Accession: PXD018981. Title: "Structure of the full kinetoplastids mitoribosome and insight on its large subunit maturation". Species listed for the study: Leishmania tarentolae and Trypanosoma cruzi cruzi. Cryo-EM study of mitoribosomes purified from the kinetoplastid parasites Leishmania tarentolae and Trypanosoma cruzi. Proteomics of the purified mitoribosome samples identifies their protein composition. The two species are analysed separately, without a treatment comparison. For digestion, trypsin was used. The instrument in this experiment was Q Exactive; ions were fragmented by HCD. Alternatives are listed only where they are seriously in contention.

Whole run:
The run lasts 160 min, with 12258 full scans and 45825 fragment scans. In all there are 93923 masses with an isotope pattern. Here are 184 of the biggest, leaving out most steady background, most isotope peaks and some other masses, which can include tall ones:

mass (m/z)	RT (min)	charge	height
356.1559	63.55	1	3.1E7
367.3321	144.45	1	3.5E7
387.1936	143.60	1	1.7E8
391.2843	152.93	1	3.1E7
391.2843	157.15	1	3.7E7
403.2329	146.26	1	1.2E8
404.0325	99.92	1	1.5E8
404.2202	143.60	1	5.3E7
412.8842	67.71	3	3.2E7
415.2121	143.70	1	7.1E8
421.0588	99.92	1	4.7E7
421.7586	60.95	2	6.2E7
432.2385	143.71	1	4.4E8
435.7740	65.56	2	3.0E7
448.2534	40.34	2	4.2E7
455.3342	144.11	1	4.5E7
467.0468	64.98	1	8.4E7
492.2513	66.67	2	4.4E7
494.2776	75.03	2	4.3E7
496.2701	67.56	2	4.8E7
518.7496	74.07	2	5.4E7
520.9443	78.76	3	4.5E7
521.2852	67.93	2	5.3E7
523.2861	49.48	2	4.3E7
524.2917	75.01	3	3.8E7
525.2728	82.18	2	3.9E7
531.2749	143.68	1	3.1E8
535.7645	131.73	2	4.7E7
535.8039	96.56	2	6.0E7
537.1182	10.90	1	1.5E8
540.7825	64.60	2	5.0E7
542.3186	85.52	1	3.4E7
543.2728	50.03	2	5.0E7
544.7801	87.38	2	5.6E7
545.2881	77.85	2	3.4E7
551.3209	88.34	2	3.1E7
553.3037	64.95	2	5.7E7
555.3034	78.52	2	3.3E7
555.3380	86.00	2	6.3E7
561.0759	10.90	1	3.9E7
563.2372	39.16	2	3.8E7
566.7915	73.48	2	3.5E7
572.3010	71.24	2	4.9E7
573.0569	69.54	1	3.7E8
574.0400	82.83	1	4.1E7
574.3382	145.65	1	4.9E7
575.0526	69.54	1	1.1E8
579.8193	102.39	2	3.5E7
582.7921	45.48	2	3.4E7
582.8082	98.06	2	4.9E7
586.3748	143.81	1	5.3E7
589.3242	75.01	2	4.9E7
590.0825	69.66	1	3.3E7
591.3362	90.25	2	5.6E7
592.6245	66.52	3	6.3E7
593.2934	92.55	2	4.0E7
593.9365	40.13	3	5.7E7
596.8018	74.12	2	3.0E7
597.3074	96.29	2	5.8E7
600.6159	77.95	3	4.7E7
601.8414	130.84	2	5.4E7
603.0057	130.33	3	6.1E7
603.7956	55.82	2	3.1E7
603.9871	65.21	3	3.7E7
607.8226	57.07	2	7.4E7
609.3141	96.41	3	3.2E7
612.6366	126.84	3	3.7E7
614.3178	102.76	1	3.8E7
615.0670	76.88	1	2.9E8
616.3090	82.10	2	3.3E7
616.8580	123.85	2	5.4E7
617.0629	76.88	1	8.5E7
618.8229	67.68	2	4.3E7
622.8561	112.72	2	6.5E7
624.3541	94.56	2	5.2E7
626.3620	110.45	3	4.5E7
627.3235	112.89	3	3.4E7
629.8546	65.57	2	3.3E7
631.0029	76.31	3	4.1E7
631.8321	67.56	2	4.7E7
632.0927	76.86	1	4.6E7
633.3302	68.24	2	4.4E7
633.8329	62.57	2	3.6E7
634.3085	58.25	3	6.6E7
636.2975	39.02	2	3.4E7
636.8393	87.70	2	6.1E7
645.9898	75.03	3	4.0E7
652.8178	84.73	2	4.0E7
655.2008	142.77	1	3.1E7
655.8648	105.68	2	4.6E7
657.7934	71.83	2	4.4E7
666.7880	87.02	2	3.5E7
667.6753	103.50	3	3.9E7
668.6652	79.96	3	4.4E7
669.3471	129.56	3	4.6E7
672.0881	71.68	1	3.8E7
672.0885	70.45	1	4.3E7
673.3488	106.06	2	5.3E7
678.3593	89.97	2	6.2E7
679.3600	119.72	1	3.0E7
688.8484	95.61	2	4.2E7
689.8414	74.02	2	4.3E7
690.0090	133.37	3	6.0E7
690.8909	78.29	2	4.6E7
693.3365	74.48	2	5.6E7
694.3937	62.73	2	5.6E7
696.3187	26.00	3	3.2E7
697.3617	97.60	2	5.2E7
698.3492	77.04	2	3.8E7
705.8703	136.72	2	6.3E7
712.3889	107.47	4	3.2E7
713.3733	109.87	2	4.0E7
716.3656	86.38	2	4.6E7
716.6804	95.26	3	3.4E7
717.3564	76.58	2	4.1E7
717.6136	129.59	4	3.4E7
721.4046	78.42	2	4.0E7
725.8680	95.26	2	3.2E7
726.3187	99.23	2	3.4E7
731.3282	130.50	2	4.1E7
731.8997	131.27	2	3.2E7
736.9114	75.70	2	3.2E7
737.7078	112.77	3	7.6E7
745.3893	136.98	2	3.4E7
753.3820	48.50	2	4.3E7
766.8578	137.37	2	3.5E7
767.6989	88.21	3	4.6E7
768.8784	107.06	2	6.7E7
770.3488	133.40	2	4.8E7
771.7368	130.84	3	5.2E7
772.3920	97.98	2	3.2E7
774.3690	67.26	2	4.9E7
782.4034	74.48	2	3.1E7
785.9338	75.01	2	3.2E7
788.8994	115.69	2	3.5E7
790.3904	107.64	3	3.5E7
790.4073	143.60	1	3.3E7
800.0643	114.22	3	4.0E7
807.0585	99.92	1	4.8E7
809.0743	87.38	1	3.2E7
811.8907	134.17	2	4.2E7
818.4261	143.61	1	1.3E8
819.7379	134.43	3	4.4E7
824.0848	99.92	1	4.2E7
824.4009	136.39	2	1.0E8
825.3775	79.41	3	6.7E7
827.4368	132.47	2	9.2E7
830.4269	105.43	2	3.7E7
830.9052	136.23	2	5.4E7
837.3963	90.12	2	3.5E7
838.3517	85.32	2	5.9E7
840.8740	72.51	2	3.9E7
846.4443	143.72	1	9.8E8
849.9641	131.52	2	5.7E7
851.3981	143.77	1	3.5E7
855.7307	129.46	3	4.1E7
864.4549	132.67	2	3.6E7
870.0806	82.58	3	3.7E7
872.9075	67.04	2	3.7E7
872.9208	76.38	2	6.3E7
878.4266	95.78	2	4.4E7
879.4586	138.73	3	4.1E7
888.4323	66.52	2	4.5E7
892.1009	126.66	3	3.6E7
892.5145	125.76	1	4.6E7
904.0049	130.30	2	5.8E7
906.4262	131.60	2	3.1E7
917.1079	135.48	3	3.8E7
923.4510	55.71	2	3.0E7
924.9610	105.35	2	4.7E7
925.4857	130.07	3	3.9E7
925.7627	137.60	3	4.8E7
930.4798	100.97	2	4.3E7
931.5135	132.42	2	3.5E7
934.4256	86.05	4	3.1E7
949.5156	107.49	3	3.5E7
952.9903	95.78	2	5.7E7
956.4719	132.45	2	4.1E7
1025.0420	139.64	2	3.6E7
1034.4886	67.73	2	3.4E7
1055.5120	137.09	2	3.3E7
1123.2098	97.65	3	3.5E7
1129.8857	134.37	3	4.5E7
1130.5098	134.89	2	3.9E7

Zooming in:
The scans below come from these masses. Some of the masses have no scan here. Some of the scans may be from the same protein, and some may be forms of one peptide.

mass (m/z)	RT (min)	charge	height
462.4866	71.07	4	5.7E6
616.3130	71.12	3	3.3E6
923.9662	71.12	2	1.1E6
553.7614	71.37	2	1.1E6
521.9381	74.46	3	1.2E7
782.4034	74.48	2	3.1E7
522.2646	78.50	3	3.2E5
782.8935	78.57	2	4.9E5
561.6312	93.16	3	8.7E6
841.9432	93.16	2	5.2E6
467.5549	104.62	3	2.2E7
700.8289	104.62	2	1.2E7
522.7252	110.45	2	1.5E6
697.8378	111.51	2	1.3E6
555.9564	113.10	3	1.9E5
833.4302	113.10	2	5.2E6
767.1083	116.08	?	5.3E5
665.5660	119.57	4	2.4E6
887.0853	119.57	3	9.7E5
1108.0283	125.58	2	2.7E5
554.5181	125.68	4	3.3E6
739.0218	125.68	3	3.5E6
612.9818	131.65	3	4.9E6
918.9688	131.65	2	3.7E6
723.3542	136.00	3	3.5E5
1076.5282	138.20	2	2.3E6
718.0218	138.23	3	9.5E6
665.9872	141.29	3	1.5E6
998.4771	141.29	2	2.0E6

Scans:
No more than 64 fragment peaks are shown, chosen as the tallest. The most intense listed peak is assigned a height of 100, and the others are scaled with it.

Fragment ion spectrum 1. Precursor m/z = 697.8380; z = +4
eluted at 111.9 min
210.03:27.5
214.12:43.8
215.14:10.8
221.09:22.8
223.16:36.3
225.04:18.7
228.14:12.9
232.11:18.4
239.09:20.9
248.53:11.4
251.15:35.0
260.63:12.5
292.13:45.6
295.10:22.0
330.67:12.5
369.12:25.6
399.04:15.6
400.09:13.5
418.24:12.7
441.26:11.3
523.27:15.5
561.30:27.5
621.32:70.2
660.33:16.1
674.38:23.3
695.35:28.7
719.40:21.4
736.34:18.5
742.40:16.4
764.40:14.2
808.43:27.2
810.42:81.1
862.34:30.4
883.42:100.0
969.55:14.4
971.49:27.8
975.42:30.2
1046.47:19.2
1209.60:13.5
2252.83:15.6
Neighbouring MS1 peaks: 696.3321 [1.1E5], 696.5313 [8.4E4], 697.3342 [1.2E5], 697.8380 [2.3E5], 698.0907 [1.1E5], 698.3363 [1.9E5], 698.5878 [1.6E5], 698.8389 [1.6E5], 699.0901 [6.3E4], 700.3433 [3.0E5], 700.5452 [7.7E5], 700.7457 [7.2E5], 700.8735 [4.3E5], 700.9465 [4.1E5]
Proposed sequence: FFAHDEDLAC(+57.02)VEGDLVHIKQC(+57.02)RK as its M+1 isotope [60%]; or other [40%]
Source protein: 30s ribosomal protein S17-like protein (LtaPh_3538600, A0A640KTH7), if the peptide is right
Annotated peaks: {"719.40": "y5", "862.34": "b7", "969.55": "y7", "975.42": "b8", "1046.47": "b9"}

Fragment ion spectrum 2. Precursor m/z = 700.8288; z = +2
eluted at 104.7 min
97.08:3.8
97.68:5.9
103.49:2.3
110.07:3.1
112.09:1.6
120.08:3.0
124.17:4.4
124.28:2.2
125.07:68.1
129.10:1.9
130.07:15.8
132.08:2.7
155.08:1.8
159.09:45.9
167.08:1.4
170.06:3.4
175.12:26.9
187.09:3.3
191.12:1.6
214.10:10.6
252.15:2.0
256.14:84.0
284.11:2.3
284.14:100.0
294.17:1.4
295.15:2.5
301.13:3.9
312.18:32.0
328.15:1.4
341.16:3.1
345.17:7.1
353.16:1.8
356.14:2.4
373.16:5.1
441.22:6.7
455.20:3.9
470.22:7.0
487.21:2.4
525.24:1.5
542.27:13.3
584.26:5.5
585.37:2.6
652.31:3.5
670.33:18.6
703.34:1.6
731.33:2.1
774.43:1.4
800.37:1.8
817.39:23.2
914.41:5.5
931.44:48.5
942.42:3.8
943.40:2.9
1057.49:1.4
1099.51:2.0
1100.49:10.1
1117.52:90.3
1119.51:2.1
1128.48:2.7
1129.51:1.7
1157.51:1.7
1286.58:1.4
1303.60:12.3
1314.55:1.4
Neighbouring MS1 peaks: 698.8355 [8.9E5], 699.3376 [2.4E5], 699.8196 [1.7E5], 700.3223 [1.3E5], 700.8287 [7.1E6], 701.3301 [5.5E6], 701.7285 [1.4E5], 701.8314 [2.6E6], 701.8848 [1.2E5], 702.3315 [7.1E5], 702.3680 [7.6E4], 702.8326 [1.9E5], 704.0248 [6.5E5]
Proposed sequence: PWWNFQTEHR [99%]
Source protein: 30s ribosomal protein S17-like protein (LtaPh_3538600, A0A640KTH7)
Annotated peaks: {"110.07": "imm H", "112.09": "imm R-NH3", "120.08": "imm F", "159.09": "imm W", "175.12": "y1", "256.14": "a2", "284.14": "b2", "294.17": "y2-H2O", "295.15": "y2-NH3", "301.13": "int. WN", "312.18": "y2", "345.17": "int. WW-CO", "373.16": "int. WW", "441.22": "y3", "470.22": "b3", "487.21": "int. WWN", "525.24": "y4-NH3", "542.27": "y4", "584.26": "b4", "652.31": "y9^2", "670.33": "y5", "703.34": "a5", "731.33": "b5", "800.37": "y6-NH3", "817.39": "y6", "914.41": "y7-NH3", "931.44": "y7", "943.40": "b7-NH3", "1099.51": "y8-H2O", "1100.49": "y8-NH3", "1117.52": "y8", "1286.58": "y9-NH3", "1303.60": "y9"}

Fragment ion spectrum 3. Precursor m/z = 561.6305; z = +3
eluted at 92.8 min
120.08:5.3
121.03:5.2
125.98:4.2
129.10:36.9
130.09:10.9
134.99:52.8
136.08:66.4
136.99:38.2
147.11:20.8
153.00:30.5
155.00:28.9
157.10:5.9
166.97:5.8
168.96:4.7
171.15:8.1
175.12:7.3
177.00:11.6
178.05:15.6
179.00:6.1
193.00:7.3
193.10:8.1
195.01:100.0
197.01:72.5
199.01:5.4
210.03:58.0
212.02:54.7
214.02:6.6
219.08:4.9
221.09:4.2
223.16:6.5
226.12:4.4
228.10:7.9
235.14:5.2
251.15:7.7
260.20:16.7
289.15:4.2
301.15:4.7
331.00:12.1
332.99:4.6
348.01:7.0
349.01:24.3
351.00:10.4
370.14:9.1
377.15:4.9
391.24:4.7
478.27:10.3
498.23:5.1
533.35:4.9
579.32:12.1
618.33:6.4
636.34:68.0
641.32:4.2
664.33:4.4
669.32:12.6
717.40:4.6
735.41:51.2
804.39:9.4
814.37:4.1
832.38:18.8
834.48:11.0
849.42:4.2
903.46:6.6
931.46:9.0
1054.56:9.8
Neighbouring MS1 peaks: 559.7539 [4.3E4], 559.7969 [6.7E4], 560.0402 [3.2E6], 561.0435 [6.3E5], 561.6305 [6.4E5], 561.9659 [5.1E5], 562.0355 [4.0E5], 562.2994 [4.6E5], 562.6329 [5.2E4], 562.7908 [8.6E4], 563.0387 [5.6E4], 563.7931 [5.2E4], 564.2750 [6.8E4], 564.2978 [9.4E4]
Proposed sequence: QGSDKIGYVVGTSMLK [99%]
Source protein: 30s ribosomal protein S17-like protein (LtaPh_3538600, A0A640KTH7)
Annotated peaks: {"129.10": "y1-H2O", "130.09": "y1-NH3", "136.08": "imm Y", "147.11": "y1", "260.20": "y2", "370.14": "b4-H2O", "377.15": "int. GTSM", "391.24": "y3", "478.27": "y4", "498.23": "b5-H2O", "579.32": "y5", "618.33": "y6-H2O", "636.34": "y6", "669.32": "b7-NH3", "717.40": "y7-H2O", "735.41": "y7", "832.38": "b8-NH3", "834.48": "y8", "849.42": "b8", "931.46": "b9-NH3", "1054.56": "y10"}

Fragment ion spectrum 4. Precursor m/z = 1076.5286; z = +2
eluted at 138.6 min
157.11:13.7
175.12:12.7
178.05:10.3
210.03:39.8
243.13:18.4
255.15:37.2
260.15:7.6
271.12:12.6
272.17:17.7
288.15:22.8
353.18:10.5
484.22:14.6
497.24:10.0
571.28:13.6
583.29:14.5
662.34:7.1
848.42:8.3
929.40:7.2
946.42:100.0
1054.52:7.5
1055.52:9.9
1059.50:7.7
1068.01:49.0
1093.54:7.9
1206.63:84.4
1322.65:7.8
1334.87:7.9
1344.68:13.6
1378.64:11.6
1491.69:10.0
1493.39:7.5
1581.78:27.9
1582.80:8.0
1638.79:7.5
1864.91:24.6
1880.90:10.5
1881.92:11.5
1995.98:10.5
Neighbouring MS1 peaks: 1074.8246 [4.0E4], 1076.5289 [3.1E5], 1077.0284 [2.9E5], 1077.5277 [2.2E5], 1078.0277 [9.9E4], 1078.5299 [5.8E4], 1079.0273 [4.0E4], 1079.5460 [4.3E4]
Proposed sequence: RMPWPYDLTSMIFNQPR [99%]
Source protein: 30s ribosomal protein S17-like protein (LtaPh_3538600, A0A640KTH7)
Annotated peaks: {"157.11": "y1-H2O", "175.12": "y1", "255.15": "y2-NH3", "260.15": "a2", "271.12": "b2-NH3", "272.17": "y2", "288.15": "b2", "497.24": "y4-NH3", "571.28": "b4", "929.40": "b7-NH3", "946.42": "b7", "1059.50": "b8", "1068.01": "p-NH3^2", "1093.54": "y9", "1206.63": "y10", "1378.64": "b11", "1491.69": "b12", "1581.78": "y13", "1638.79": "b13", "1864.91": "y15", "1880.90": "b15", "1995.98": "y16"}

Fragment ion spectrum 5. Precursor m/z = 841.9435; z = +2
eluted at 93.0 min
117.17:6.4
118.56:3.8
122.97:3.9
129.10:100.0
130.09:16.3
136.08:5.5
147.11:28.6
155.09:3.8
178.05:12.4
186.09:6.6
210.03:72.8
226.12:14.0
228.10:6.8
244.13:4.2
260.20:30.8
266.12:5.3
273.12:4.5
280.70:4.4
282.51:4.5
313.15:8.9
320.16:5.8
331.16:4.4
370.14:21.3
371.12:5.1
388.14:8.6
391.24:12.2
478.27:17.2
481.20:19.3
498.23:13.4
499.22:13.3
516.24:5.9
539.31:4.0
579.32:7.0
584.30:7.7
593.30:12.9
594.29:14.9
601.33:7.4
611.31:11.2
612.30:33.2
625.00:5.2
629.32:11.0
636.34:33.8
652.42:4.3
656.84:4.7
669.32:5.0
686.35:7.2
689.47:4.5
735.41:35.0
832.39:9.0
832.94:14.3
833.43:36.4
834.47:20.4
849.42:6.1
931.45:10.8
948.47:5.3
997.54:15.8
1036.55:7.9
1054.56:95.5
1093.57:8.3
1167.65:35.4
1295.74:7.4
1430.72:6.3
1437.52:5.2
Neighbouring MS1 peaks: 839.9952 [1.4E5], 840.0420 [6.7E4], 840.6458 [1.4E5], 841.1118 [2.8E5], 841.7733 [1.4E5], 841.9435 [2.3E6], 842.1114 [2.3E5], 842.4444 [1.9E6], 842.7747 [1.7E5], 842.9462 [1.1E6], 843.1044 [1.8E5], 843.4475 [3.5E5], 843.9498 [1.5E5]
The same neutral mass as scan 3, at another charge and at about the same time. Shared peaks include that scan's y2, y3, y4, y5, y6, y7, y8 and y10.
Proposed sequence: QGSDKIGYVVGTSMLK [99%]
Source protein: 30s ribosomal protein S17-like protein (LtaPh_3538600, A0A640KTH7)
Annotated peaks: {"129.10": "y1-H2O", "130.09": "y1-NH3", "136.08": "imm Y", "147.11": "y1", "186.09": "b2", "244.13": "int. DK", "260.20": "y2", "273.12": "b3", "313.15": "int. SDK-H2O", "320.16": "int. GYV", "331.16": "int. SDK", "370.14": "b4-H2O", "371.12": "b4-NH3", "388.14": "b4", "391.24": "y3", "478.27": "y4", "498.23": "b5-H2O", "499.22": "b5-NH3", "516.24": "b5", "579.32": "y5", "601.33": "a6", "611.31": "b6-H2O", "612.30": "b6-NH3", "629.32": "b6", "636.34": "y6", "669.32": "b7-NH3", "686.35": "b7", "735.41": "y7", "832.39": "b8-NH3", "832.94": "p-H2O^2", "833.43": "p-NH3^2", "834.47": "y8", "849.42": "b8", "931.45": "b9-NH3", "948.47": "b9", "997.54": "y9", "1036.55": "y10-H2O", "1054.56": "y10", "1167.65": "y11", "1295.74": "y12"}

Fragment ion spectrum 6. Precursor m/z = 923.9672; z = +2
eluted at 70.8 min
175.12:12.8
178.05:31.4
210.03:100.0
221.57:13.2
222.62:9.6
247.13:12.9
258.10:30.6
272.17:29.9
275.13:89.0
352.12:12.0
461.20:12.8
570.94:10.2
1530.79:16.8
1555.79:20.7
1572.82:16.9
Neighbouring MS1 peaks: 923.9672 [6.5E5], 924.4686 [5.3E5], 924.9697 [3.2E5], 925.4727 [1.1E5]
Proposed sequence: HHWAVSMTGVQGQRPR [90%]
Source protein: 30s ribosomal protein S17-like protein (LtaPh_3538600, A0A640KTH7)
Annotated peaks: {"175.12": "y1", "247.13": "a2", "272.17": "y2", "275.13": "b2", "461.20": "b3", "1555.79": "y14-NH3"}

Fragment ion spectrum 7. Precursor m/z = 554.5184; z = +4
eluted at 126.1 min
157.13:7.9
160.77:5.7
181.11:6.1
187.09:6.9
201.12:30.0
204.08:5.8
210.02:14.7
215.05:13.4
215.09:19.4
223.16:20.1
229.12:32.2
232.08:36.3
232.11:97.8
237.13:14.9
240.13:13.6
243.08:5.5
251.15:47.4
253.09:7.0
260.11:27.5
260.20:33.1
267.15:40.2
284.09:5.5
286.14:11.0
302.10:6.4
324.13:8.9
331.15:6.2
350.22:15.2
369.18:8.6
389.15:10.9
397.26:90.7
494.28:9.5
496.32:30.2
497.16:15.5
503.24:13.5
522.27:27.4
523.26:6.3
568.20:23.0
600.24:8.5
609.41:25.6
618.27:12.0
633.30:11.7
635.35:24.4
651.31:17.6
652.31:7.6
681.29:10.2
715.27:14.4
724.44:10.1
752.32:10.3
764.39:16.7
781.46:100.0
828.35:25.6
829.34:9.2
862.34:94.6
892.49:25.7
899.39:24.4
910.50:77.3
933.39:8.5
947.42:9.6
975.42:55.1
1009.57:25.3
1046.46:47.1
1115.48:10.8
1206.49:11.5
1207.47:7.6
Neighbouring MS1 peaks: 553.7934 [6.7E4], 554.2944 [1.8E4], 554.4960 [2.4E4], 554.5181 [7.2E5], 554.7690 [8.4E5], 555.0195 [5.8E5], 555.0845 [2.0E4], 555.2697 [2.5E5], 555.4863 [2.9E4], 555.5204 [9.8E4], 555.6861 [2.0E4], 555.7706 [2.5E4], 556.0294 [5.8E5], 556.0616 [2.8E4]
Proposed sequence: FFAHDEDLAC(+57.02)VEGDLVHIK [99%]
Source protein: 30s ribosomal protein S17-like protein (LtaPh_3538600, A0A640KTH7)
Annotated peaks: {"201.12": "int. DL-CO", "204.08": "int. AC(+57.02)-CO", "223.16": "int. HI-CO", "229.12": "int. DL", "232.08": "int. AC(+57.02)", "232.11": "int. C(+57.02)V-CO", "237.13": "int. VH", "251.15": "int. HI", "253.09": "int. HD", "260.11": "int. C(+57.02)V", "260.20": "y2", "267.15": "a2", "284.09": "int. EGD-H2O", "286.14": "int. VEG", "302.10": "int. EGD", "324.13": "int. AHD", "331.15": "int. AC(+57.02)V", "350.22": "int. LVH", "389.15": "int. C(+57.02)VE", "397.26": "y3", "496.32": "y4", "497.16": "int. HDED", "503.24": "b4", "609.41": "y5", "618.27": "b5", "724.44": "y6", "781.46": "y7", "862.34": "b7", "892.49": "y8-H2O", "910.50": "y8", "947.42": "a8", "975.42": "b8", "1009.57": "y9", "1046.46": "b9", "1206.49": "b10"}

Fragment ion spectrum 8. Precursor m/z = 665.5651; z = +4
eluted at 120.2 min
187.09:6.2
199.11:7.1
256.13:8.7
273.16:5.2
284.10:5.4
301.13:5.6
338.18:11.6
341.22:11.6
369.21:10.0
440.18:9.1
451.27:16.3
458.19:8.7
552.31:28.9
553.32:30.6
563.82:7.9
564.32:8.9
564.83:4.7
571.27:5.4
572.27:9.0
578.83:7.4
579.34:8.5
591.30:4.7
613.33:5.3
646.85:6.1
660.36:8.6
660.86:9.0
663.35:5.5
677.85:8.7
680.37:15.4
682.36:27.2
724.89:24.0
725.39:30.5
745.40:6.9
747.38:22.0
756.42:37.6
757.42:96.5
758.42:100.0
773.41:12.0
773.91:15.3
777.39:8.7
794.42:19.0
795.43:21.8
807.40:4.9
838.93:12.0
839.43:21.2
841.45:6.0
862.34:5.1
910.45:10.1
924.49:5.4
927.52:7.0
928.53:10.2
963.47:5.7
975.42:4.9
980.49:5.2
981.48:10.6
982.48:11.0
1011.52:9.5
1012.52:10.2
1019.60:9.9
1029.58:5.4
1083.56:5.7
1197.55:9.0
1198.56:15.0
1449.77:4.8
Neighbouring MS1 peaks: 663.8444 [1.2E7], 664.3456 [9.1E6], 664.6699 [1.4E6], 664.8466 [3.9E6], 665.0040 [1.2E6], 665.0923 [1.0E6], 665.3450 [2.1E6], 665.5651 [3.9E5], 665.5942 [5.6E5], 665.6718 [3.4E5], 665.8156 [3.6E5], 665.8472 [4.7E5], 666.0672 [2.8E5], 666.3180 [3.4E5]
Compared with scan 7, this peptide measures about 444.19 Da heavier. The peaks in common include scan 7's b7 and b8. Moved by the same mass: scan 7's y3 to 841.45 (y6 here).
Proposed sequence: FFAHDEDLAC(+57.02)VEGDLVHIKQC(+57.02)R [90%]
Source protein: 30s ribosomal protein S17-like protein (LtaPh_3538600, A0A640KTH7)
Annotated peaks: {"338.18": "a3", "591.30": "y4", "613.33": "y10^2", "677.85": "y11^2", "807.40": "y13^2", "841.45": "y6", "862.34": "b7", "975.42": "b8"}
Looks chimeric with: RLFSNEYASEIEGALHR, charge 3, m/z 664.67; its peaks: y5 553.32, y6 682.36, b6 747.38, b7 910.45, y8 924.49, b8 981.48, y9 1011.52, b10 1197.55

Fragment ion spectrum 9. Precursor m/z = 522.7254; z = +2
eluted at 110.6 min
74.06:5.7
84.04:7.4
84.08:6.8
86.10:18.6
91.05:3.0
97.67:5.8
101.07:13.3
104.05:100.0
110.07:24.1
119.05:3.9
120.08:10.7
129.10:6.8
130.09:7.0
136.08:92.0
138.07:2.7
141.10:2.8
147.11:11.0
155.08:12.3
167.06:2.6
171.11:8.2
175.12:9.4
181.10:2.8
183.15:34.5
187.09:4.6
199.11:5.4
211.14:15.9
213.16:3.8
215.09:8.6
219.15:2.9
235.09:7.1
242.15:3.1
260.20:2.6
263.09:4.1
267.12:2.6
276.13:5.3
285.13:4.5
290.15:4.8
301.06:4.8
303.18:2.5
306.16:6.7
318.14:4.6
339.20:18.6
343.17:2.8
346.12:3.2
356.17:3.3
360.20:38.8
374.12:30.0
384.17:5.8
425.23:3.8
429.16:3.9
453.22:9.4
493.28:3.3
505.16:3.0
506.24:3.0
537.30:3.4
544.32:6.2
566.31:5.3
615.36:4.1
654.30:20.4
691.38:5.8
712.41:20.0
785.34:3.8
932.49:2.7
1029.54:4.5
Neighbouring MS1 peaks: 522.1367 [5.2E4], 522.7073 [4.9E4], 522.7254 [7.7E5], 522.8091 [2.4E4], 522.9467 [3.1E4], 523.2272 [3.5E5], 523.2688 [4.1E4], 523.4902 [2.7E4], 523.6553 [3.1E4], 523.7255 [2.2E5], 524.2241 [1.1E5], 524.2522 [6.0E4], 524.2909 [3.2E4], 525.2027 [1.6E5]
Proposed sequence: C(+57.02)VMMYGGAR [99%]
Source protein: 30s ribosomal protein S17-like protein (LtaPh_3538600, A0A640KTH7)
Annotated peaks: {"104.05": "imm M", "136.08": "imm Y", "175.12": "y1", "303.18": "y3", "343.17": "y4-NH3", "360.20": "y4", "506.24": "y5-NH3", "654.30": "y6", "785.34": "y7"}

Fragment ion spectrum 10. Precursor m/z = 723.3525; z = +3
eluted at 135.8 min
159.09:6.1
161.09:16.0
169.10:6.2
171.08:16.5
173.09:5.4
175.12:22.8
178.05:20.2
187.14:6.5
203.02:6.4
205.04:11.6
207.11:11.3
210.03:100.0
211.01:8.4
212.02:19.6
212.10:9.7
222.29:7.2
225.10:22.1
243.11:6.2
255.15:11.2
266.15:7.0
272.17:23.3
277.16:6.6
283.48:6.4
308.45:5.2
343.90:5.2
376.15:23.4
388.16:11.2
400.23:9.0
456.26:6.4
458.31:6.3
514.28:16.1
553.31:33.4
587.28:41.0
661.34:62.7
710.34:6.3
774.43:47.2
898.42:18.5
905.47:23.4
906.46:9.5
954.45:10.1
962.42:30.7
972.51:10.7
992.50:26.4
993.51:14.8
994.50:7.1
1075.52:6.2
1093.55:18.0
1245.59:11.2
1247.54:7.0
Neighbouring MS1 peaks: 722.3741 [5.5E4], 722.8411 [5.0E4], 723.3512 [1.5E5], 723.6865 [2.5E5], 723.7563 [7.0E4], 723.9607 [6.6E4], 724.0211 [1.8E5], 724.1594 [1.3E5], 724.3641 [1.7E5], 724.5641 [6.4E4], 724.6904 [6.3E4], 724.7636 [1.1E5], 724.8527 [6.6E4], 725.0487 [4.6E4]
Against scan 4, this peptide measures about 15.99 Da heavier. Recurring here: that scan's y1, y2 and y9. Shifted by that mass: scan 4's b4 to 587.28, b7 to 962.42.
Proposed sequence: RM(+15.99)PWPYDLTSMIFNQPR [98%]
Source protein: 30s ribosomal protein S17-like protein (LtaPh_3538600, A0A640KTH7)
Annotated peaks: {"159.09": "imm W", "175.12": "y1", "243.11": "int. NQ", "255.15": "y2-NH3", "272.17": "y2", "376.15": "int. PYD", "400.23": "y3", "514.28": "y4", "587.28": "b4", "661.34": "y5", "774.43": "y6", "898.42": "b7-CH4SO", "905.47": "y7", "962.42": "b7", "992.50": "y8", "1075.52": "b8", "1093.55": "y9", "1245.59": "b10-H2O"}

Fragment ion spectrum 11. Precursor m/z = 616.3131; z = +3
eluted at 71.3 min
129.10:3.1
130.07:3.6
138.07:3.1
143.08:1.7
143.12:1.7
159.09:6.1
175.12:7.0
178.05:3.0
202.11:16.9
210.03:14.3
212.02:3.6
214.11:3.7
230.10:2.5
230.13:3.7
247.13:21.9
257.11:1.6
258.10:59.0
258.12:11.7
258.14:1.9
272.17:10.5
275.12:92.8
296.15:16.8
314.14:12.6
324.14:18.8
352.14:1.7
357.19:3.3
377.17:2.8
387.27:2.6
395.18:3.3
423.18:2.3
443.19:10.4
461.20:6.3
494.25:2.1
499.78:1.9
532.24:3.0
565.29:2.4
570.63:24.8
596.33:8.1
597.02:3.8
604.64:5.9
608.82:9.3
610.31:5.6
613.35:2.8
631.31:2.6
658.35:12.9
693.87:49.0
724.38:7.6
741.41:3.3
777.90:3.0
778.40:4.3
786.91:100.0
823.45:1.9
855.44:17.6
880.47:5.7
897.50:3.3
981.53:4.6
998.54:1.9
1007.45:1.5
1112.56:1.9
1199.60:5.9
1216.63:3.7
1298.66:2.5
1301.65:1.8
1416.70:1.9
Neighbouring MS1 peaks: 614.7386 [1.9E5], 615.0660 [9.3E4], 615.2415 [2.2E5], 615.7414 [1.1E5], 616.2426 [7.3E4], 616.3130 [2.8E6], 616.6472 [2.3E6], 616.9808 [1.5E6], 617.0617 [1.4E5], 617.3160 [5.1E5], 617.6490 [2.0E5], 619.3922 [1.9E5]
Same neutral mass as scan 6, at another charge and at about the same time. The peaks in common include that scan's b2, b3, y1 and y2.
Proposed sequence: HHWAVSMTGVQGQRPR [99%]
Source protein: 30s ribosomal protein S17-like protein (LtaPh_3538600, A0A640KTH7)
Annotated peaks: {"138.07": "b2^2", "159.09": "imm W", "175.12": "y1", "230.13": "int. WA-CO", "247.13": "a2", "257.11": "b2-H2O", "258.12": "int. WA", "258.14": "int. AVS", "272.17": "y2", "275.12": "b2", "296.15": "int. HW-CO", "324.14": "int. HW", "357.19": "int. WAV", "395.18": "int. HWA", "443.19": "b3-H2O", "461.20": "b3", "494.25": "int. HWAV", "499.78": "y9^2", "532.24": "b4", "565.29": "y10^2", "570.63": "y15^3", "596.33": "y5-NH3", "608.82": "y11^2", "610.31": "p-H2O^3", "613.35": "y5", "631.31": "b5", "658.35": "y12^2", "693.87": "y13^2", "724.38": "y6-NH3", "741.41": "y6", "777.90": "y14-H2O^2", "778.40": "y14-H2O^2+i", "786.91": "y14^2", "823.45": "y7-NH3", "855.44": "y15^2", "880.47": "y8-NH3", "897.50": "y8", "981.53": "y9-NH3", "998.54": "y9", "1007.45": "b9", "1112.56": "y10-NH3", "1199.60": "y11-NH3", "1216.63": "y11", "1298.66": "y12-NH3"}

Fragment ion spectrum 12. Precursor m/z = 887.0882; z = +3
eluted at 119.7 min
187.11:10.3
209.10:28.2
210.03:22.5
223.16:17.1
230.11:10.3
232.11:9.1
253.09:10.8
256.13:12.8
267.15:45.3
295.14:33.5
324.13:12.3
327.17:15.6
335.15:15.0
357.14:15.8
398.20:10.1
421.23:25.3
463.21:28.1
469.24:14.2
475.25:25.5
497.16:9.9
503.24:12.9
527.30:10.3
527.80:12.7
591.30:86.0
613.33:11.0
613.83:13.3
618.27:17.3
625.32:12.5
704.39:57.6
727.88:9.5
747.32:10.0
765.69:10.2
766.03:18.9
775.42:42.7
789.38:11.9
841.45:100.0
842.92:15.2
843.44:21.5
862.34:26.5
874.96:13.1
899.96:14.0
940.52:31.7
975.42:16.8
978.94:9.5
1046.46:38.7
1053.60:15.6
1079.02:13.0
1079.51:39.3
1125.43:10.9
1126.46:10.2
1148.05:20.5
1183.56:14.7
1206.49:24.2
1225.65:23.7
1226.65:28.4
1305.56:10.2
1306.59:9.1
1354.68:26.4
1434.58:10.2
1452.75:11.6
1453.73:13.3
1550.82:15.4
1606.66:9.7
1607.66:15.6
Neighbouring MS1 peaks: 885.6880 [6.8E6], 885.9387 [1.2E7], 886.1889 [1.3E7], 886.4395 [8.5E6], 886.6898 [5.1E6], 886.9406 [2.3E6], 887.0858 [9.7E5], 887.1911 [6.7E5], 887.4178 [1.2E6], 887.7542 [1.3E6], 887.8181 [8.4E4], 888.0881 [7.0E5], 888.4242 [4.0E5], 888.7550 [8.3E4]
The same neutral mass as scan 8, at another charge. The peaks in common include scan 8's b7, b8, y4, y6 and y10^2.
Proposed sequence: FFAHDEDLAC(+57.02)VEGDLVHIKQC(+57.02)R [99%]
Source protein: 30s ribosomal protein S17-like protein (LtaPh_3538600, A0A640KTH7)
Annotated peaks: {"209.10": "int. AH", "232.11": "y3^2", "253.09": "int. HD", "267.15": "a2", "295.14": "b2", "324.13": "int. AHD", "335.15": "y2", "421.23": "y6^2", "463.21": "y3", "475.25": "a4", "497.16": "int. HDED", "503.24": "b4", "527.30": "y8^2", "527.80": "y8^2+i", "591.30": "y4", "613.33": "y10^2", "618.27": "b5", "704.39": "y5", "747.32": "b6", "841.45": "y6", "842.92": "y14^2", "862.34": "b7", "940.52": "y7", "975.42": "b8", "1046.46": "b9", "1053.60": "y8", "1079.02": "y18^2", "1206.49": "b10", "1225.65": "y10", "1226.65": "y10+i", "1305.56": "b11", "1354.68": "y11", "1606.66": "b14", "1607.66": "b14+i"}

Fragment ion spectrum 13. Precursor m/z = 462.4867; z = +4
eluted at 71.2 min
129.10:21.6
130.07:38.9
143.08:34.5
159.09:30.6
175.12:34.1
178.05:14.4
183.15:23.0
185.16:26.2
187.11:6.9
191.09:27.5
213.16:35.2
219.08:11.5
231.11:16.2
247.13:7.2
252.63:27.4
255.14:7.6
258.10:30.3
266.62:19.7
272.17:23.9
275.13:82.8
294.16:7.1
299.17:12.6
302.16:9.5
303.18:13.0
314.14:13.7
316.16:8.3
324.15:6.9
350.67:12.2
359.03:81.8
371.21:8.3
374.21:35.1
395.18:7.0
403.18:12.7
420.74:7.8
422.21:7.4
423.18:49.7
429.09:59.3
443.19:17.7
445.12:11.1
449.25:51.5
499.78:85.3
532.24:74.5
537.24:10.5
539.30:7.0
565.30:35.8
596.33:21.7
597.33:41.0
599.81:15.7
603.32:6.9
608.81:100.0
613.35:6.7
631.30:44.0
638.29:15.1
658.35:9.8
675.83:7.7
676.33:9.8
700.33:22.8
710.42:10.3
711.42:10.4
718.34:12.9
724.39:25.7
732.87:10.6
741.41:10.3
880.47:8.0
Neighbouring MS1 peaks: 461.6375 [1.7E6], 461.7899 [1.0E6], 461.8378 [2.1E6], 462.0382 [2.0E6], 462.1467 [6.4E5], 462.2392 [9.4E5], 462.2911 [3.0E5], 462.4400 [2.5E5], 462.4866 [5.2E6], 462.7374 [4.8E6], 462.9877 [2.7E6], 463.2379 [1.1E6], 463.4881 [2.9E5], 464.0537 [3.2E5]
The same neutral mass as scan 11, in a different charge state and at about the same time. Shared peaks include scan 11's y1, y2, y5, y6, y9^2, y10^2, y11^2 and y12^2.
Proposed sequence: HHWAVSMTGVQGQRPR [99%]
Source protein: 30s ribosomal protein S17-like protein (LtaPh_3538600, A0A640KTH7)
Annotated peaks: {"159.09": "imm W", "175.12": "y1", "187.11": "int. VS", "191.09": "int. SM-CO", "219.08": "int. SM", "231.11": "b3^2", "247.13": "a2", "255.14": "y2-NH3", "266.62": "b4^2", "272.17": "y2", "275.13": "b2", "316.16": "b5^2", "324.15": "int. HW", "350.67": "b6-H2O^2", "371.21": "y6^2", "395.18": "int. HWA", "420.74": "y7^2", "443.19": "b3-H2O", "449.25": "y8^2", "499.78": "y9^2", "532.24": "b4", "539.30": "y4-NH3", "565.30": "y10^2", "596.33": "y5-NH3", "599.81": "y11-H2O^2", "608.81": "y11^2", "613.35": "y5", "658.35": "y12^2", "700.33": "b6-H2O", "718.34": "b6", "724.39": "y6-NH3", "741.41": "y6", "880.47": "y8-NH3"}

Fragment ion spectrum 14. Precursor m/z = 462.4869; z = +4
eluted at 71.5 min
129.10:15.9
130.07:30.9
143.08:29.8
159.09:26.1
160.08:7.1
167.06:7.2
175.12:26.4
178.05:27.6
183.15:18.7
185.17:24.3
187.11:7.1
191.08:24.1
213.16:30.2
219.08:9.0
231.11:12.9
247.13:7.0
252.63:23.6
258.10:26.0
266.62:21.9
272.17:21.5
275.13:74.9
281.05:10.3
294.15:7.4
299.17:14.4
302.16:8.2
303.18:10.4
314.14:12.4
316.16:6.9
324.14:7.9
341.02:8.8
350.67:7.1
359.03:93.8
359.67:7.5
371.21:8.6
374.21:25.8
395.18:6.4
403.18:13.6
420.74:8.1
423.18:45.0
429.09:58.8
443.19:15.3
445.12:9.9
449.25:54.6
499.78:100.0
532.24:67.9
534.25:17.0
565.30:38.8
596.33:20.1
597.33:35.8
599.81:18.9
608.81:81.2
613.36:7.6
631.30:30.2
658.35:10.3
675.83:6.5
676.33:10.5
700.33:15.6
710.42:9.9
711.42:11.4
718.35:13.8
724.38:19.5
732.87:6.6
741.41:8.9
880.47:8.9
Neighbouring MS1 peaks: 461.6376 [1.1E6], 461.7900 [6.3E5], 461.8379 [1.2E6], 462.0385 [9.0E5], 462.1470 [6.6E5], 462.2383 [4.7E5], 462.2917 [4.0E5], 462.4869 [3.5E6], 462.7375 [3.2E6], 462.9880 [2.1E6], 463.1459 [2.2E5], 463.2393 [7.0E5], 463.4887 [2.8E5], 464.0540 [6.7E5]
The same precursor as scan 13 and at about the same time. Recurring here: scan 13's y6, y6^2, y7^2, y8^2, y9^2, y10^2, y11^2 and y12^2.
Proposed sequence: HHWAVSMTGVQGQRPR [99%]
Source protein: 30s ribosomal protein S17-like protein (LtaPh_3538600, A0A640KTH7)
Annotated peaks: {"159.09": "imm W", "175.12": "y1", "187.11": "int. VS", "191.08": "int. SM-CO", "219.08": "int. SM", "231.11": "b3^2", "247.13": "a2", "266.62": "b4^2", "272.17": "y2", "275.13": "b2", "316.16": "b5^2", "324.14": "int. HW", "350.67": "b6-H2O^2", "359.67": "b6^2", "371.21": "y6^2", "395.18": "int. HWA", "420.74": "y7^2", "443.19": "b3-H2O", "449.25": "y8^2", "499.78": "y9^2", "532.24": "b4", "565.30": "y10^2", "596.33": "y5-NH3", "599.81": "y11-H2O^2", "608.81": "y11^2", "631.30": "b5", "658.35": "y12^2", "700.33": "b6-H2O", "718.35": "b6", "724.38": "y6-NH3", "741.41": "y6", "880.47": "y8-NH3"}

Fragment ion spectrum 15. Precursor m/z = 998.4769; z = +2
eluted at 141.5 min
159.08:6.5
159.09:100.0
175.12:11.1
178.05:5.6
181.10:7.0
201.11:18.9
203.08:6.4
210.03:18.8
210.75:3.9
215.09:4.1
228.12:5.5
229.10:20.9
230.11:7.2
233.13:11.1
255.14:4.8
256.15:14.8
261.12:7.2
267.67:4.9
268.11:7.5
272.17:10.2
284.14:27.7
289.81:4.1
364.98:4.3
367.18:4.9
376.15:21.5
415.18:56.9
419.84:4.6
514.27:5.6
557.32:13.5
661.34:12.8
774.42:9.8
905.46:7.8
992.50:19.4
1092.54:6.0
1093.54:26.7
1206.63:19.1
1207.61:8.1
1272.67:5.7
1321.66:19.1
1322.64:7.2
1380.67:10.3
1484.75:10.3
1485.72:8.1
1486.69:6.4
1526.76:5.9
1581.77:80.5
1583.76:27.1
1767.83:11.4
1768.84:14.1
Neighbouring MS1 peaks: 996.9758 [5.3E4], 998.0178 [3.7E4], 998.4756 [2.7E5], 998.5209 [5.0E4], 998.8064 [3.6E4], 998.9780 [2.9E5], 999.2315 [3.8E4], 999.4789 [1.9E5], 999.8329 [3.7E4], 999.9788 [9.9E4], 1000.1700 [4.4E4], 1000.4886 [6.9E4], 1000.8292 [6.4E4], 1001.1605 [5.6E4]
Relative to scan 4, this peptide measures about 156.10 Da lighter. The peaks in common include scan 4's y1, y2, y9, y10 and y13. Shifted by that mass: scan 4's b4 to 415.18 (b3 here).
Proposed sequence: MPWPYDLTSMIFNQPR [99%]
Source protein: 30s ribosomal protein S17-like protein (LtaPh_3538600, A0A640KTH7)
Annotated peaks: {"159.09": "imm W", "175.12": "y1", "201.11": "a2", "229.10": "b2", "233.13": "int. PY-CO", "255.14": "y2-NH3", "256.15": "int. PW-CO", "261.12": "int. PY", "272.17": "y2", "284.14": "int. PW", "376.15": "int. PYD", "415.18": "b3", "514.27": "y4", "661.34": "y5", "774.42": "y6", "905.46": "y7", "992.50": "y8", "1093.54": "y9", "1206.63": "y10", "1321.66": "y11", "1581.77": "y13", "1767.83": "y14", "1768.84": "y14+i"}

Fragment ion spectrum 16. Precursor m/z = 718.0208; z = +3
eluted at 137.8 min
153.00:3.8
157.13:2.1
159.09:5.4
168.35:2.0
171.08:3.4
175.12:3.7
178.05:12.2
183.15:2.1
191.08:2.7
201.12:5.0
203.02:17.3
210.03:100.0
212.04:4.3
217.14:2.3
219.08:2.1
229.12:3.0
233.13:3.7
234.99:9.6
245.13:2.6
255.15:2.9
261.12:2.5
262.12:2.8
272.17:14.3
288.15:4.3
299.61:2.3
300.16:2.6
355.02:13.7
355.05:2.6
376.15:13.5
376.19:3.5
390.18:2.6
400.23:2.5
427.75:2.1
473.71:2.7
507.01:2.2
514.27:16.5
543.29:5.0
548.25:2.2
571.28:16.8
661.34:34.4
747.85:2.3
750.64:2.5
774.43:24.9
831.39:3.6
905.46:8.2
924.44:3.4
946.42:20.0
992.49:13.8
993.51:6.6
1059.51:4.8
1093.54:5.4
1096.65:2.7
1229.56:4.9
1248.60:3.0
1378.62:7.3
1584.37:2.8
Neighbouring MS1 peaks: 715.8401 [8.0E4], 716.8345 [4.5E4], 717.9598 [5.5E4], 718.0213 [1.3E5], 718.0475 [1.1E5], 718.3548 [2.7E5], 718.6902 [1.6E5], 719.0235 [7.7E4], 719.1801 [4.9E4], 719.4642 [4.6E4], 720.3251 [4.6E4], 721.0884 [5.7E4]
Same neutral mass as scan 4, at another charge. Shared peaks include that scan's b2, b4, b7, b8, b11, y1, y2 and y9.
Proposed sequence: RMPWPYDLTSMIFNQPR [99%]
Source protein: 30s ribosomal protein S17-like protein (LtaPh_3538600, A0A640KTH7)
Annotated peaks: {"159.09": "imm W", "175.12": "y1", "201.12": "int. DL-CO", "217.14": "int. MI-CO", "229.12": "int. DL", "233.13": "int. PY-CO", "245.13": "int. MI", "255.15": "y2-NH3", "261.12": "int. PY", "262.12": "int. FN", "272.17": "y2", "288.15": "b2", "376.15": "int. PYD", "400.23": "y3", "473.71": "b7^2", "514.27": "y4", "543.29": "a4", "571.28": "b4", "661.34": "y5", "774.43": "y6", "831.39": "b6", "905.46": "y7", "924.44": "y15-NH3^2", "946.42": "b7", "992.49": "y8", "1059.51": "b8", "1093.54": "y9", "1229.56": "b10-H2O", "1378.62": "b11"}

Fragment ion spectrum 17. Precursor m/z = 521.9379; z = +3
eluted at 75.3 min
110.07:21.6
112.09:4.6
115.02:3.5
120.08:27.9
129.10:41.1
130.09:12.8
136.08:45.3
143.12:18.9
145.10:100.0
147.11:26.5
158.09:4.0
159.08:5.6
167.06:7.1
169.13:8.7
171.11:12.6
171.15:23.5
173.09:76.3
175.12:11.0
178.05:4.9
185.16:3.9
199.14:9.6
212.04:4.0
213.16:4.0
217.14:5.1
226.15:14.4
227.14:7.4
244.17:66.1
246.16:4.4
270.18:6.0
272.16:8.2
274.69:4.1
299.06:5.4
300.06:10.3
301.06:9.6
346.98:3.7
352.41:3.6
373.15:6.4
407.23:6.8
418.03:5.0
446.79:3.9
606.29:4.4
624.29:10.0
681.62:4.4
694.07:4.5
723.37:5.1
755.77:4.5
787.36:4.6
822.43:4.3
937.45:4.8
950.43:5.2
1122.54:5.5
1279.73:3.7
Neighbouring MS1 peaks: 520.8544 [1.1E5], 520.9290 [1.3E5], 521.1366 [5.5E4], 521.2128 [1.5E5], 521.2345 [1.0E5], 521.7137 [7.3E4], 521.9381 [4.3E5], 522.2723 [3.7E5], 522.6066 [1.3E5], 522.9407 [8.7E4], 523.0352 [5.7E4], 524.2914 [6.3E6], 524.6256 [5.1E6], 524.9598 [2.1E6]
Proposed sequence: TAVVAANHMVYYPK [99%]
Source protein: 30s ribosomal protein S17-like protein (LtaPh_3538600, A0A640KTH7)
Annotated peaks: {"110.07": "imm H", "129.10": "y1-H2O", "130.09": "y1-NH3", "136.08": "imm Y", "143.12": "int. AV-CO", "145.10": "a2", "147.11": "y1", "171.11": "int. AV", "171.15": "int. VV-CO", "173.09": "b2", "199.14": "int. VV", "226.15": "y2-H2O", "227.14": "y2-NH3", "244.17": "y2", "270.18": "int. AVV", "272.16": "b3", "407.23": "y3", "723.37": "y13-NH3^2", "937.45": "y7", "1122.54": "y9"}

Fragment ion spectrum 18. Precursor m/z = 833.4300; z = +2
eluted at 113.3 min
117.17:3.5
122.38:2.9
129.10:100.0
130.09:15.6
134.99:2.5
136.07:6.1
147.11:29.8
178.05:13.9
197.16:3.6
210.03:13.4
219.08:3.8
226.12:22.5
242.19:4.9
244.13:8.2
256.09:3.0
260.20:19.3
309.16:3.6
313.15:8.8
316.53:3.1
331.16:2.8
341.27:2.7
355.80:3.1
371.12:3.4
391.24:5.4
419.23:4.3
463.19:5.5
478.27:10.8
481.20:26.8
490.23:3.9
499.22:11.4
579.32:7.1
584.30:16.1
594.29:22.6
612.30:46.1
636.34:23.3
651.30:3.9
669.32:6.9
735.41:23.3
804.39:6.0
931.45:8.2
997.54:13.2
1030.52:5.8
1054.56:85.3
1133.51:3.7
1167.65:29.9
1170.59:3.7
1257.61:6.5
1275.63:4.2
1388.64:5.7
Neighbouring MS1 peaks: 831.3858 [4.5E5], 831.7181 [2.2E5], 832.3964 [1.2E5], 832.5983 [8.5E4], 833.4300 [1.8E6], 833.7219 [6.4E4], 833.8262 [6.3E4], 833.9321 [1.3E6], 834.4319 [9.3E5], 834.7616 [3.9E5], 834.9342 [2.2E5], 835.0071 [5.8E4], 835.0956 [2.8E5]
Relative to scan 3, the neutral mass is about 17.02 Da lighter. Shared peaks include that scan's y1, y2, y3, y4, y5, y6, y7 and y10.
Proposed sequence: (-17.03)-QGSDKIGYVVGTSMLK [99%]
Source protein: 30s ribosomal protein S17-like protein (LtaPh_3538600, A0A640KTH7)
Annotated peaks: {"129.10": "y1-H2O", "130.09": "y1-NH3", "136.07": "imm Y", "147.11": "y1", "219.08": "int. SM", "242.19": "y2-H2O", "244.13": "int. DK", "256.09": "b3", "260.20": "y2", "313.15": "int. SDK-H2O", "331.16": "int. SDK", "371.12": "b4", "391.24": "y3", "419.23": "int. GYVV", "478.27": "y4", "481.20": "b5-H2O", "499.22": "b5", "579.32": "y5", "584.30": "a6", "594.29": "b6-H2O", "612.30": "b6", "636.34": "y6", "669.32": "b7", "735.41": "y7", "931.45": "b9", "997.54": "y9", "1030.52": "b10", "1054.56": "y10", "1167.65": "y11", "1257.61": "b13-H2O", "1275.63": "b13", "1388.64": "b14-H2O"}

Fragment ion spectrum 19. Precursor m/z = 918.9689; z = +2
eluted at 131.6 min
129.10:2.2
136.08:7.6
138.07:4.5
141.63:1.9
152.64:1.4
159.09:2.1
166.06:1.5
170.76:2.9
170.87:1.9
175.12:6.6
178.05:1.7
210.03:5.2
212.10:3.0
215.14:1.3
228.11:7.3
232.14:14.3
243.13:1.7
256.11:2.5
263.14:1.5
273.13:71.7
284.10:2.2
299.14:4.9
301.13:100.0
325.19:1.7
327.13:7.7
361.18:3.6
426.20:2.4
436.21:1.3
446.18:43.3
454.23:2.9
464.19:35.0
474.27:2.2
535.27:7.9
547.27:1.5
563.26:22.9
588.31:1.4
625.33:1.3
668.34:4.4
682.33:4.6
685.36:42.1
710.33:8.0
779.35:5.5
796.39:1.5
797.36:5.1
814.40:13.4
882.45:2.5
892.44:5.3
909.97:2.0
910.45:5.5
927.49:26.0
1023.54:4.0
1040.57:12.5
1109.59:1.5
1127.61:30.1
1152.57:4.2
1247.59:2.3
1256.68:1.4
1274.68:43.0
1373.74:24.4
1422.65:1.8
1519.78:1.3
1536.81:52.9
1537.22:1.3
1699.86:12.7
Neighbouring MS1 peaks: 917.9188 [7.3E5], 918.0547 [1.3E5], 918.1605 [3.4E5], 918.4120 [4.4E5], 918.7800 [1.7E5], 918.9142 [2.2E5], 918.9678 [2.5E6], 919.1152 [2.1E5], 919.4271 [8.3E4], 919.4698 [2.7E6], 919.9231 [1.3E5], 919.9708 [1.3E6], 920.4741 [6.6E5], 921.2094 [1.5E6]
Proposed sequence: HYYVFSILEPNIEGR [99%]
Source protein: 30s ribosomal protein S17-like protein (LtaPh_3538600, A0A640KTH7)
Annotated peaks: {"136.08": "imm Y", "175.12": "y1", "212.10": "int. PN", "215.14": "int. LE-CO", "232.14": "y2", "243.13": "int. LE", "263.14": "int. YV", "273.13": "a2", "299.14": "int. YY-CO", "301.13": "b2", "325.19": "int. PNI", "327.13": "int. YY", "361.18": "y3", "426.20": "int. YYV", "446.18": "b3-H2O", "454.23": "int. LEPN", "464.19": "b3", "474.27": "y4", "535.27": "a4", "563.26": "b4", "588.31": "y5", "668.34": "y6-NH3", "682.33": "b11^2", "685.36": "y6", "710.33": "b5", "779.35": "b6-H2O", "796.39": "y7-H2O", "797.36": "b6", "814.40": "y7", "882.45": "a7", "892.44": "b7-H2O", "909.97": "p-H2O^2", "910.45": "b7", "927.49": "y8", "1023.54": "b8", "1040.57": "y9", "1109.59": "y10-H2O", "1127.61": "y10", "1152.57": "b9", "1274.68": "y11", "1373.74": "y12", "1519.78": "y13-NH3", "1536.81": "y13", "1699.86": "y14"}

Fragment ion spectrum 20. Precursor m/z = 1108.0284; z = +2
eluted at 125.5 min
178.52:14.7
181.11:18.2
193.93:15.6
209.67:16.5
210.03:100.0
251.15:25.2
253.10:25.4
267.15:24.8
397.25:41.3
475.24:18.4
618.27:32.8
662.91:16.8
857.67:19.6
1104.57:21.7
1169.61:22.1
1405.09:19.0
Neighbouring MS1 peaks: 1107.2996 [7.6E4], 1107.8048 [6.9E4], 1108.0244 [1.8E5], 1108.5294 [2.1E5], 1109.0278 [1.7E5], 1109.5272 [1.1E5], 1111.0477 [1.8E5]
Proposed sequence: FFAHDEDLAC(+57.02)VEGDLVHIK [60%]; or other [40%]
Source protein: 30s ribosomal protein S17-like protein (LtaPh_3538600, A0A640KTH7), if the peptide is right
Annotated peaks: {"267.15": "a2", "397.25": "y3", "618.27": "b5", "1169.61": "y10"}

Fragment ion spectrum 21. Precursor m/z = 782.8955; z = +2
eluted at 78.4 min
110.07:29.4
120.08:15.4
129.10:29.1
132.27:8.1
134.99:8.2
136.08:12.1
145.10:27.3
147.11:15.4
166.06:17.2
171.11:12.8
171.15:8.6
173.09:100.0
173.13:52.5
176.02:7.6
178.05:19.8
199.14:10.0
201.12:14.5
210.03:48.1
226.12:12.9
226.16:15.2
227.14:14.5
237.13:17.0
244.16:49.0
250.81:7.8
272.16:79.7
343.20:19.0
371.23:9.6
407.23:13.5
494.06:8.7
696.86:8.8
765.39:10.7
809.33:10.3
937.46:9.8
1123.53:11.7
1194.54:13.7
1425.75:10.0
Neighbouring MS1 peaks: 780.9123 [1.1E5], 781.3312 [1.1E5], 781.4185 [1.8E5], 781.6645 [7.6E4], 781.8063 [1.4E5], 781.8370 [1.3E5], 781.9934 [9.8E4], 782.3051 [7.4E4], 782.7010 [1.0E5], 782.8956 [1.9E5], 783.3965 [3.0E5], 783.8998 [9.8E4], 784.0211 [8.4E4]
Against scan 17, the neutral mass is about 0.98 Da heavier. Shared peaks include that scan's b2, b3, y1, y2, y3 and y7. Moved by the same mass: scan 17's y9 to 1123.53.
Proposed sequence: TAVVAAN(+0.98)HMVYYPK [95%]
Source protein: 30s ribosomal protein S17-like protein (LtaPh_3538600, A0A640KTH7)
Annotated peaks: {"110.07": "imm H", "129.10": "y1-H2O", "136.08": "imm Y", "145.10": "a2", "147.11": "y1", "171.11": "int. AV", "171.15": "int. VV-CO", "173.09": "b2", "199.14": "int. VV", "226.16": "y2-H2O", "227.14": "y2-NH3", "244.16": "y2", "272.16": "b3", "371.23": "b4", "407.23": "y3", "696.86": "y12^2", "765.39": "b8", "937.46": "y7", "1123.53": "y9", "1194.54": "y10"}

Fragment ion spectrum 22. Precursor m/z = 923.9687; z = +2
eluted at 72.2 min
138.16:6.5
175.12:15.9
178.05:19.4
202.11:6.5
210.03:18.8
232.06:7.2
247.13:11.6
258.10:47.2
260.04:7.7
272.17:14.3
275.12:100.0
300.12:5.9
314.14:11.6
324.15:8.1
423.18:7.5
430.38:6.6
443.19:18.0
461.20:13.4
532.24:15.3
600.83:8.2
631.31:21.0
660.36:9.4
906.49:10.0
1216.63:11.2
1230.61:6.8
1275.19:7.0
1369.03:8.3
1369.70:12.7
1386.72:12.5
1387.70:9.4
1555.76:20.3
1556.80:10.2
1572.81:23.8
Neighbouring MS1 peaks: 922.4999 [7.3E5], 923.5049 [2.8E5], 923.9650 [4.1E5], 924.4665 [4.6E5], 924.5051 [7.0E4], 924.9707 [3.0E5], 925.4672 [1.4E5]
Same precursor as scan 6. Recurring here: that scan's b2, b3, y1 and y2.
Proposed sequence: HHWAVSMTGVQGQRPR [90%]
Source protein: 30s ribosomal protein S17-like protein (LtaPh_3538600, A0A640KTH7)
Annotated peaks: {"175.12": "y1", "247.13": "a2", "272.17": "y2", "275.12": "b2", "324.15": "int. HW", "443.19": "b3-H2O", "461.20": "b3", "532.24": "b4", "631.31": "b5", "1216.63": "y11", "1369.70": "y13-NH3", "1386.72": "y13", "1555.76": "y14-NH3", "1572.81": "y14"}

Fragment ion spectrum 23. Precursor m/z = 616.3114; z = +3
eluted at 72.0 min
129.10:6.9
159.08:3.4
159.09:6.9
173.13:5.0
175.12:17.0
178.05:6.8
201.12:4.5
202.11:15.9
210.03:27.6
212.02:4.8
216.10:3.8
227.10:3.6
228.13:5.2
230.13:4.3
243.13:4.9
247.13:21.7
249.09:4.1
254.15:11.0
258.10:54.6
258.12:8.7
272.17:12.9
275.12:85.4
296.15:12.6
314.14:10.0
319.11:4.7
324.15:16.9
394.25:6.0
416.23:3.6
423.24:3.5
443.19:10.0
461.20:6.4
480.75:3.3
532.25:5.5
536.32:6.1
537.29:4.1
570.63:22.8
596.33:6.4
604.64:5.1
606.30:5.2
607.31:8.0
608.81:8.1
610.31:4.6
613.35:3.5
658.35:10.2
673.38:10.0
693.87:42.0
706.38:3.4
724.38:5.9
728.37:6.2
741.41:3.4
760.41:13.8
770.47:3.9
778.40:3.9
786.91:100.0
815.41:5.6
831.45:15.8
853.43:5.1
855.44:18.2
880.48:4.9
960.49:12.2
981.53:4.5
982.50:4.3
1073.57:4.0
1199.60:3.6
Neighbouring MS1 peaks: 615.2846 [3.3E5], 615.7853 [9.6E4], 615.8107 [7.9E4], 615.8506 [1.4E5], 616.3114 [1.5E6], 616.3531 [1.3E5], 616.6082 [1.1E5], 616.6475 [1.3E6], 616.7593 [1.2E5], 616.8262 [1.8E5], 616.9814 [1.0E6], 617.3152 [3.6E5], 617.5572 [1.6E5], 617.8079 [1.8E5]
The same precursor as scan 11. Recurring here: scan 11's y5, y6, y11^2, y12^2, y13^2, y14^2, y15^2 and y15^3.
Proposed sequence: HHWAVSMTGVQGQRPR [99%]
Source protein: 30s ribosomal protein S17-like protein (LtaPh_3538600, A0A640KTH7)
Annotated peaks: {"159.09": "imm W", "175.12": "y1", "228.13": "int. VQ", "230.13": "int. WA-CO", "247.13": "a2", "258.12": "int. WA", "272.17": "y2", "275.12": "b2", "296.15": "int. HW-CO", "324.15": "int. HW", "443.19": "b3-H2O", "461.20": "b3", "532.25": "b4", "570.63": "y15^3", "596.33": "y5-NH3", "608.81": "y11^2", "610.31": "p-H2O^3", "613.35": "y5", "658.35": "y12^2", "693.87": "y13^2", "724.38": "y6-NH3", "741.41": "y6", "778.40": "y14-NH3^2", "786.91": "y14^2", "855.44": "y15^2", "880.48": "y8-NH3", "981.53": "y9-NH3", "1199.60": "y11-NH3"}
Looks chimeric with: GTLEASHLTFR, charge 2, m/z 616.33; its peaks: b2 159.08, y3 423.24, y4 536.32, y5 673.38, y6 760.41, y7 831.45, y8 960.49, y9 1073.57

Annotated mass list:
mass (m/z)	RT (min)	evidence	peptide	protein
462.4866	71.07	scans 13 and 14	HHWAVSMTGVQGQRPR	30s ribosomal protein S17-like protein (A0A640KTH7)
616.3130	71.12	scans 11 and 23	HHWAVSMTGVQGQRPR	30s ribosomal protein S17-like protein (A0A640KTH7)
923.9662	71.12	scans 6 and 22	HHWAVSMTGVQGQRPR	30s ribosomal protein S17-like protein (A0A640KTH7)
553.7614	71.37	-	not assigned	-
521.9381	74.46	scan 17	TAVVAANHMVYYPK	30s ribosomal protein S17-like protein (A0A640KTH7)
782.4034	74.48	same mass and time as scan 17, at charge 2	TAVVAANHMVYYPK	30s ribosomal protein S17-like protein (A0A640KTH7)
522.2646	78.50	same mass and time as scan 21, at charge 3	TAVVAAN(+0.98)HMVYYPK	30s ribosomal protein S17-like protein (A0A640KTH7)
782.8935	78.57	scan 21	TAVVAAN(+0.98)HMVYYPK	30s ribosomal protein S17-like protein (A0A640KTH7)
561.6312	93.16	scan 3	QGSDKIGYVVGTSMLK	30s ribosomal protein S17-like protein (A0A640KTH7)
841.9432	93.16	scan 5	QGSDKIGYVVGTSMLK	30s ribosomal protein S17-like protein (A0A640KTH7)
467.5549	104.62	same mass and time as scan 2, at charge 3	PWWNFQTEHR	30s ribosomal protein S17-like protein (A0A640KTH7)
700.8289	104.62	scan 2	PWWNFQTEHR	30s ribosomal protein S17-like protein (A0A640KTH7)
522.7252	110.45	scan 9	C(+57.02)VMMYGGAR	30s ribosomal protein S17-like protein (A0A640KTH7)
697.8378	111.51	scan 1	FFAHDEDLAC(+57.02)VEGDLVHIKQC(+57.02)RK as its M+1 isotope (uncertain)	30s ribosomal protein S17-like protein (A0A640KTH7), if the peptide is right
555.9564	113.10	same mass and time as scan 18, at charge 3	(-17.03)-QGSDKIGYVVGTSMLK	30s ribosomal protein S17-like protein (A0A640KTH7)
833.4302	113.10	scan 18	(-17.03)-QGSDKIGYVVGTSMLK	30s ribosomal protein S17-like protein (A0A640KTH7)
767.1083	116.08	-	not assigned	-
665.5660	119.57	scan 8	FFAHDEDLAC(+57.02)VEGDLVHIKQC(+57.02)R	30s ribosomal protein S17-like protein (A0A640KTH7)
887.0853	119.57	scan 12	FFAHDEDLAC(+57.02)VEGDLVHIKQC(+57.02)R	30s ribosomal protein S17-like protein (A0A640KTH7)
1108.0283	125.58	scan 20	FFAHDEDLAC(+57.02)VEGDLVHIK (uncertain)	30s ribosomal protein S17-like protein (A0A640KTH7), if the peptide is right
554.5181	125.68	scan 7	FFAHDEDLAC(+57.02)VEGDLVHIK	30s ribosomal protein S17-like protein (A0A640KTH7)
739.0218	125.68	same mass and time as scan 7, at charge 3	FFAHDEDLAC(+57.02)VEGDLVHIK	30s ribosomal protein S17-like protein (A0A640KTH7)
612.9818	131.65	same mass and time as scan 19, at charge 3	HYYVFSILEPNIEGR	30s ribosomal protein S17-like protein (A0A640KTH7)
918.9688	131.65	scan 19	HYYVFSILEPNIEGR	30s ribosomal protein S17-like protein (A0A640KTH7)
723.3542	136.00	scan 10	RM(+15.99)PWPYDLTSMIFNQPR	30s ribosomal protein S17-like protein (A0A640KTH7)
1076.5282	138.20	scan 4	RMPWPYDLTSMIFNQPR	30s ribosomal protein S17-like protein (A0A640KTH7)
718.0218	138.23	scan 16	RMPWPYDLTSMIFNQPR	30s ribosomal protein S17-like protein (A0A640KTH7)
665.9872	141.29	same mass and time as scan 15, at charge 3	MPWPYDLTSMIFNQPR	30s ribosomal protein S17-like protein (A0A640KTH7)
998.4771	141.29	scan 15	MPWPYDLTSMIFNQPR	30s ribosomal protein S17-like protein (A0A640KTH7)

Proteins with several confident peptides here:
- Scans 2, 3, 4, 5, 6, 7, 8, 9, 10, 11, 12, 13, 14, 15, 16, 17, 18, 19, 21, 22 and 23: 10 peptides of 30s ribosomal protein S17-like protein (LtaPh_3538600, A0A640KTH7). These scans cover residues 10-19, 22-30, 57-119, 130-151 and 158-172 of its 312 residues. Scans 1 and 20 may belong here too.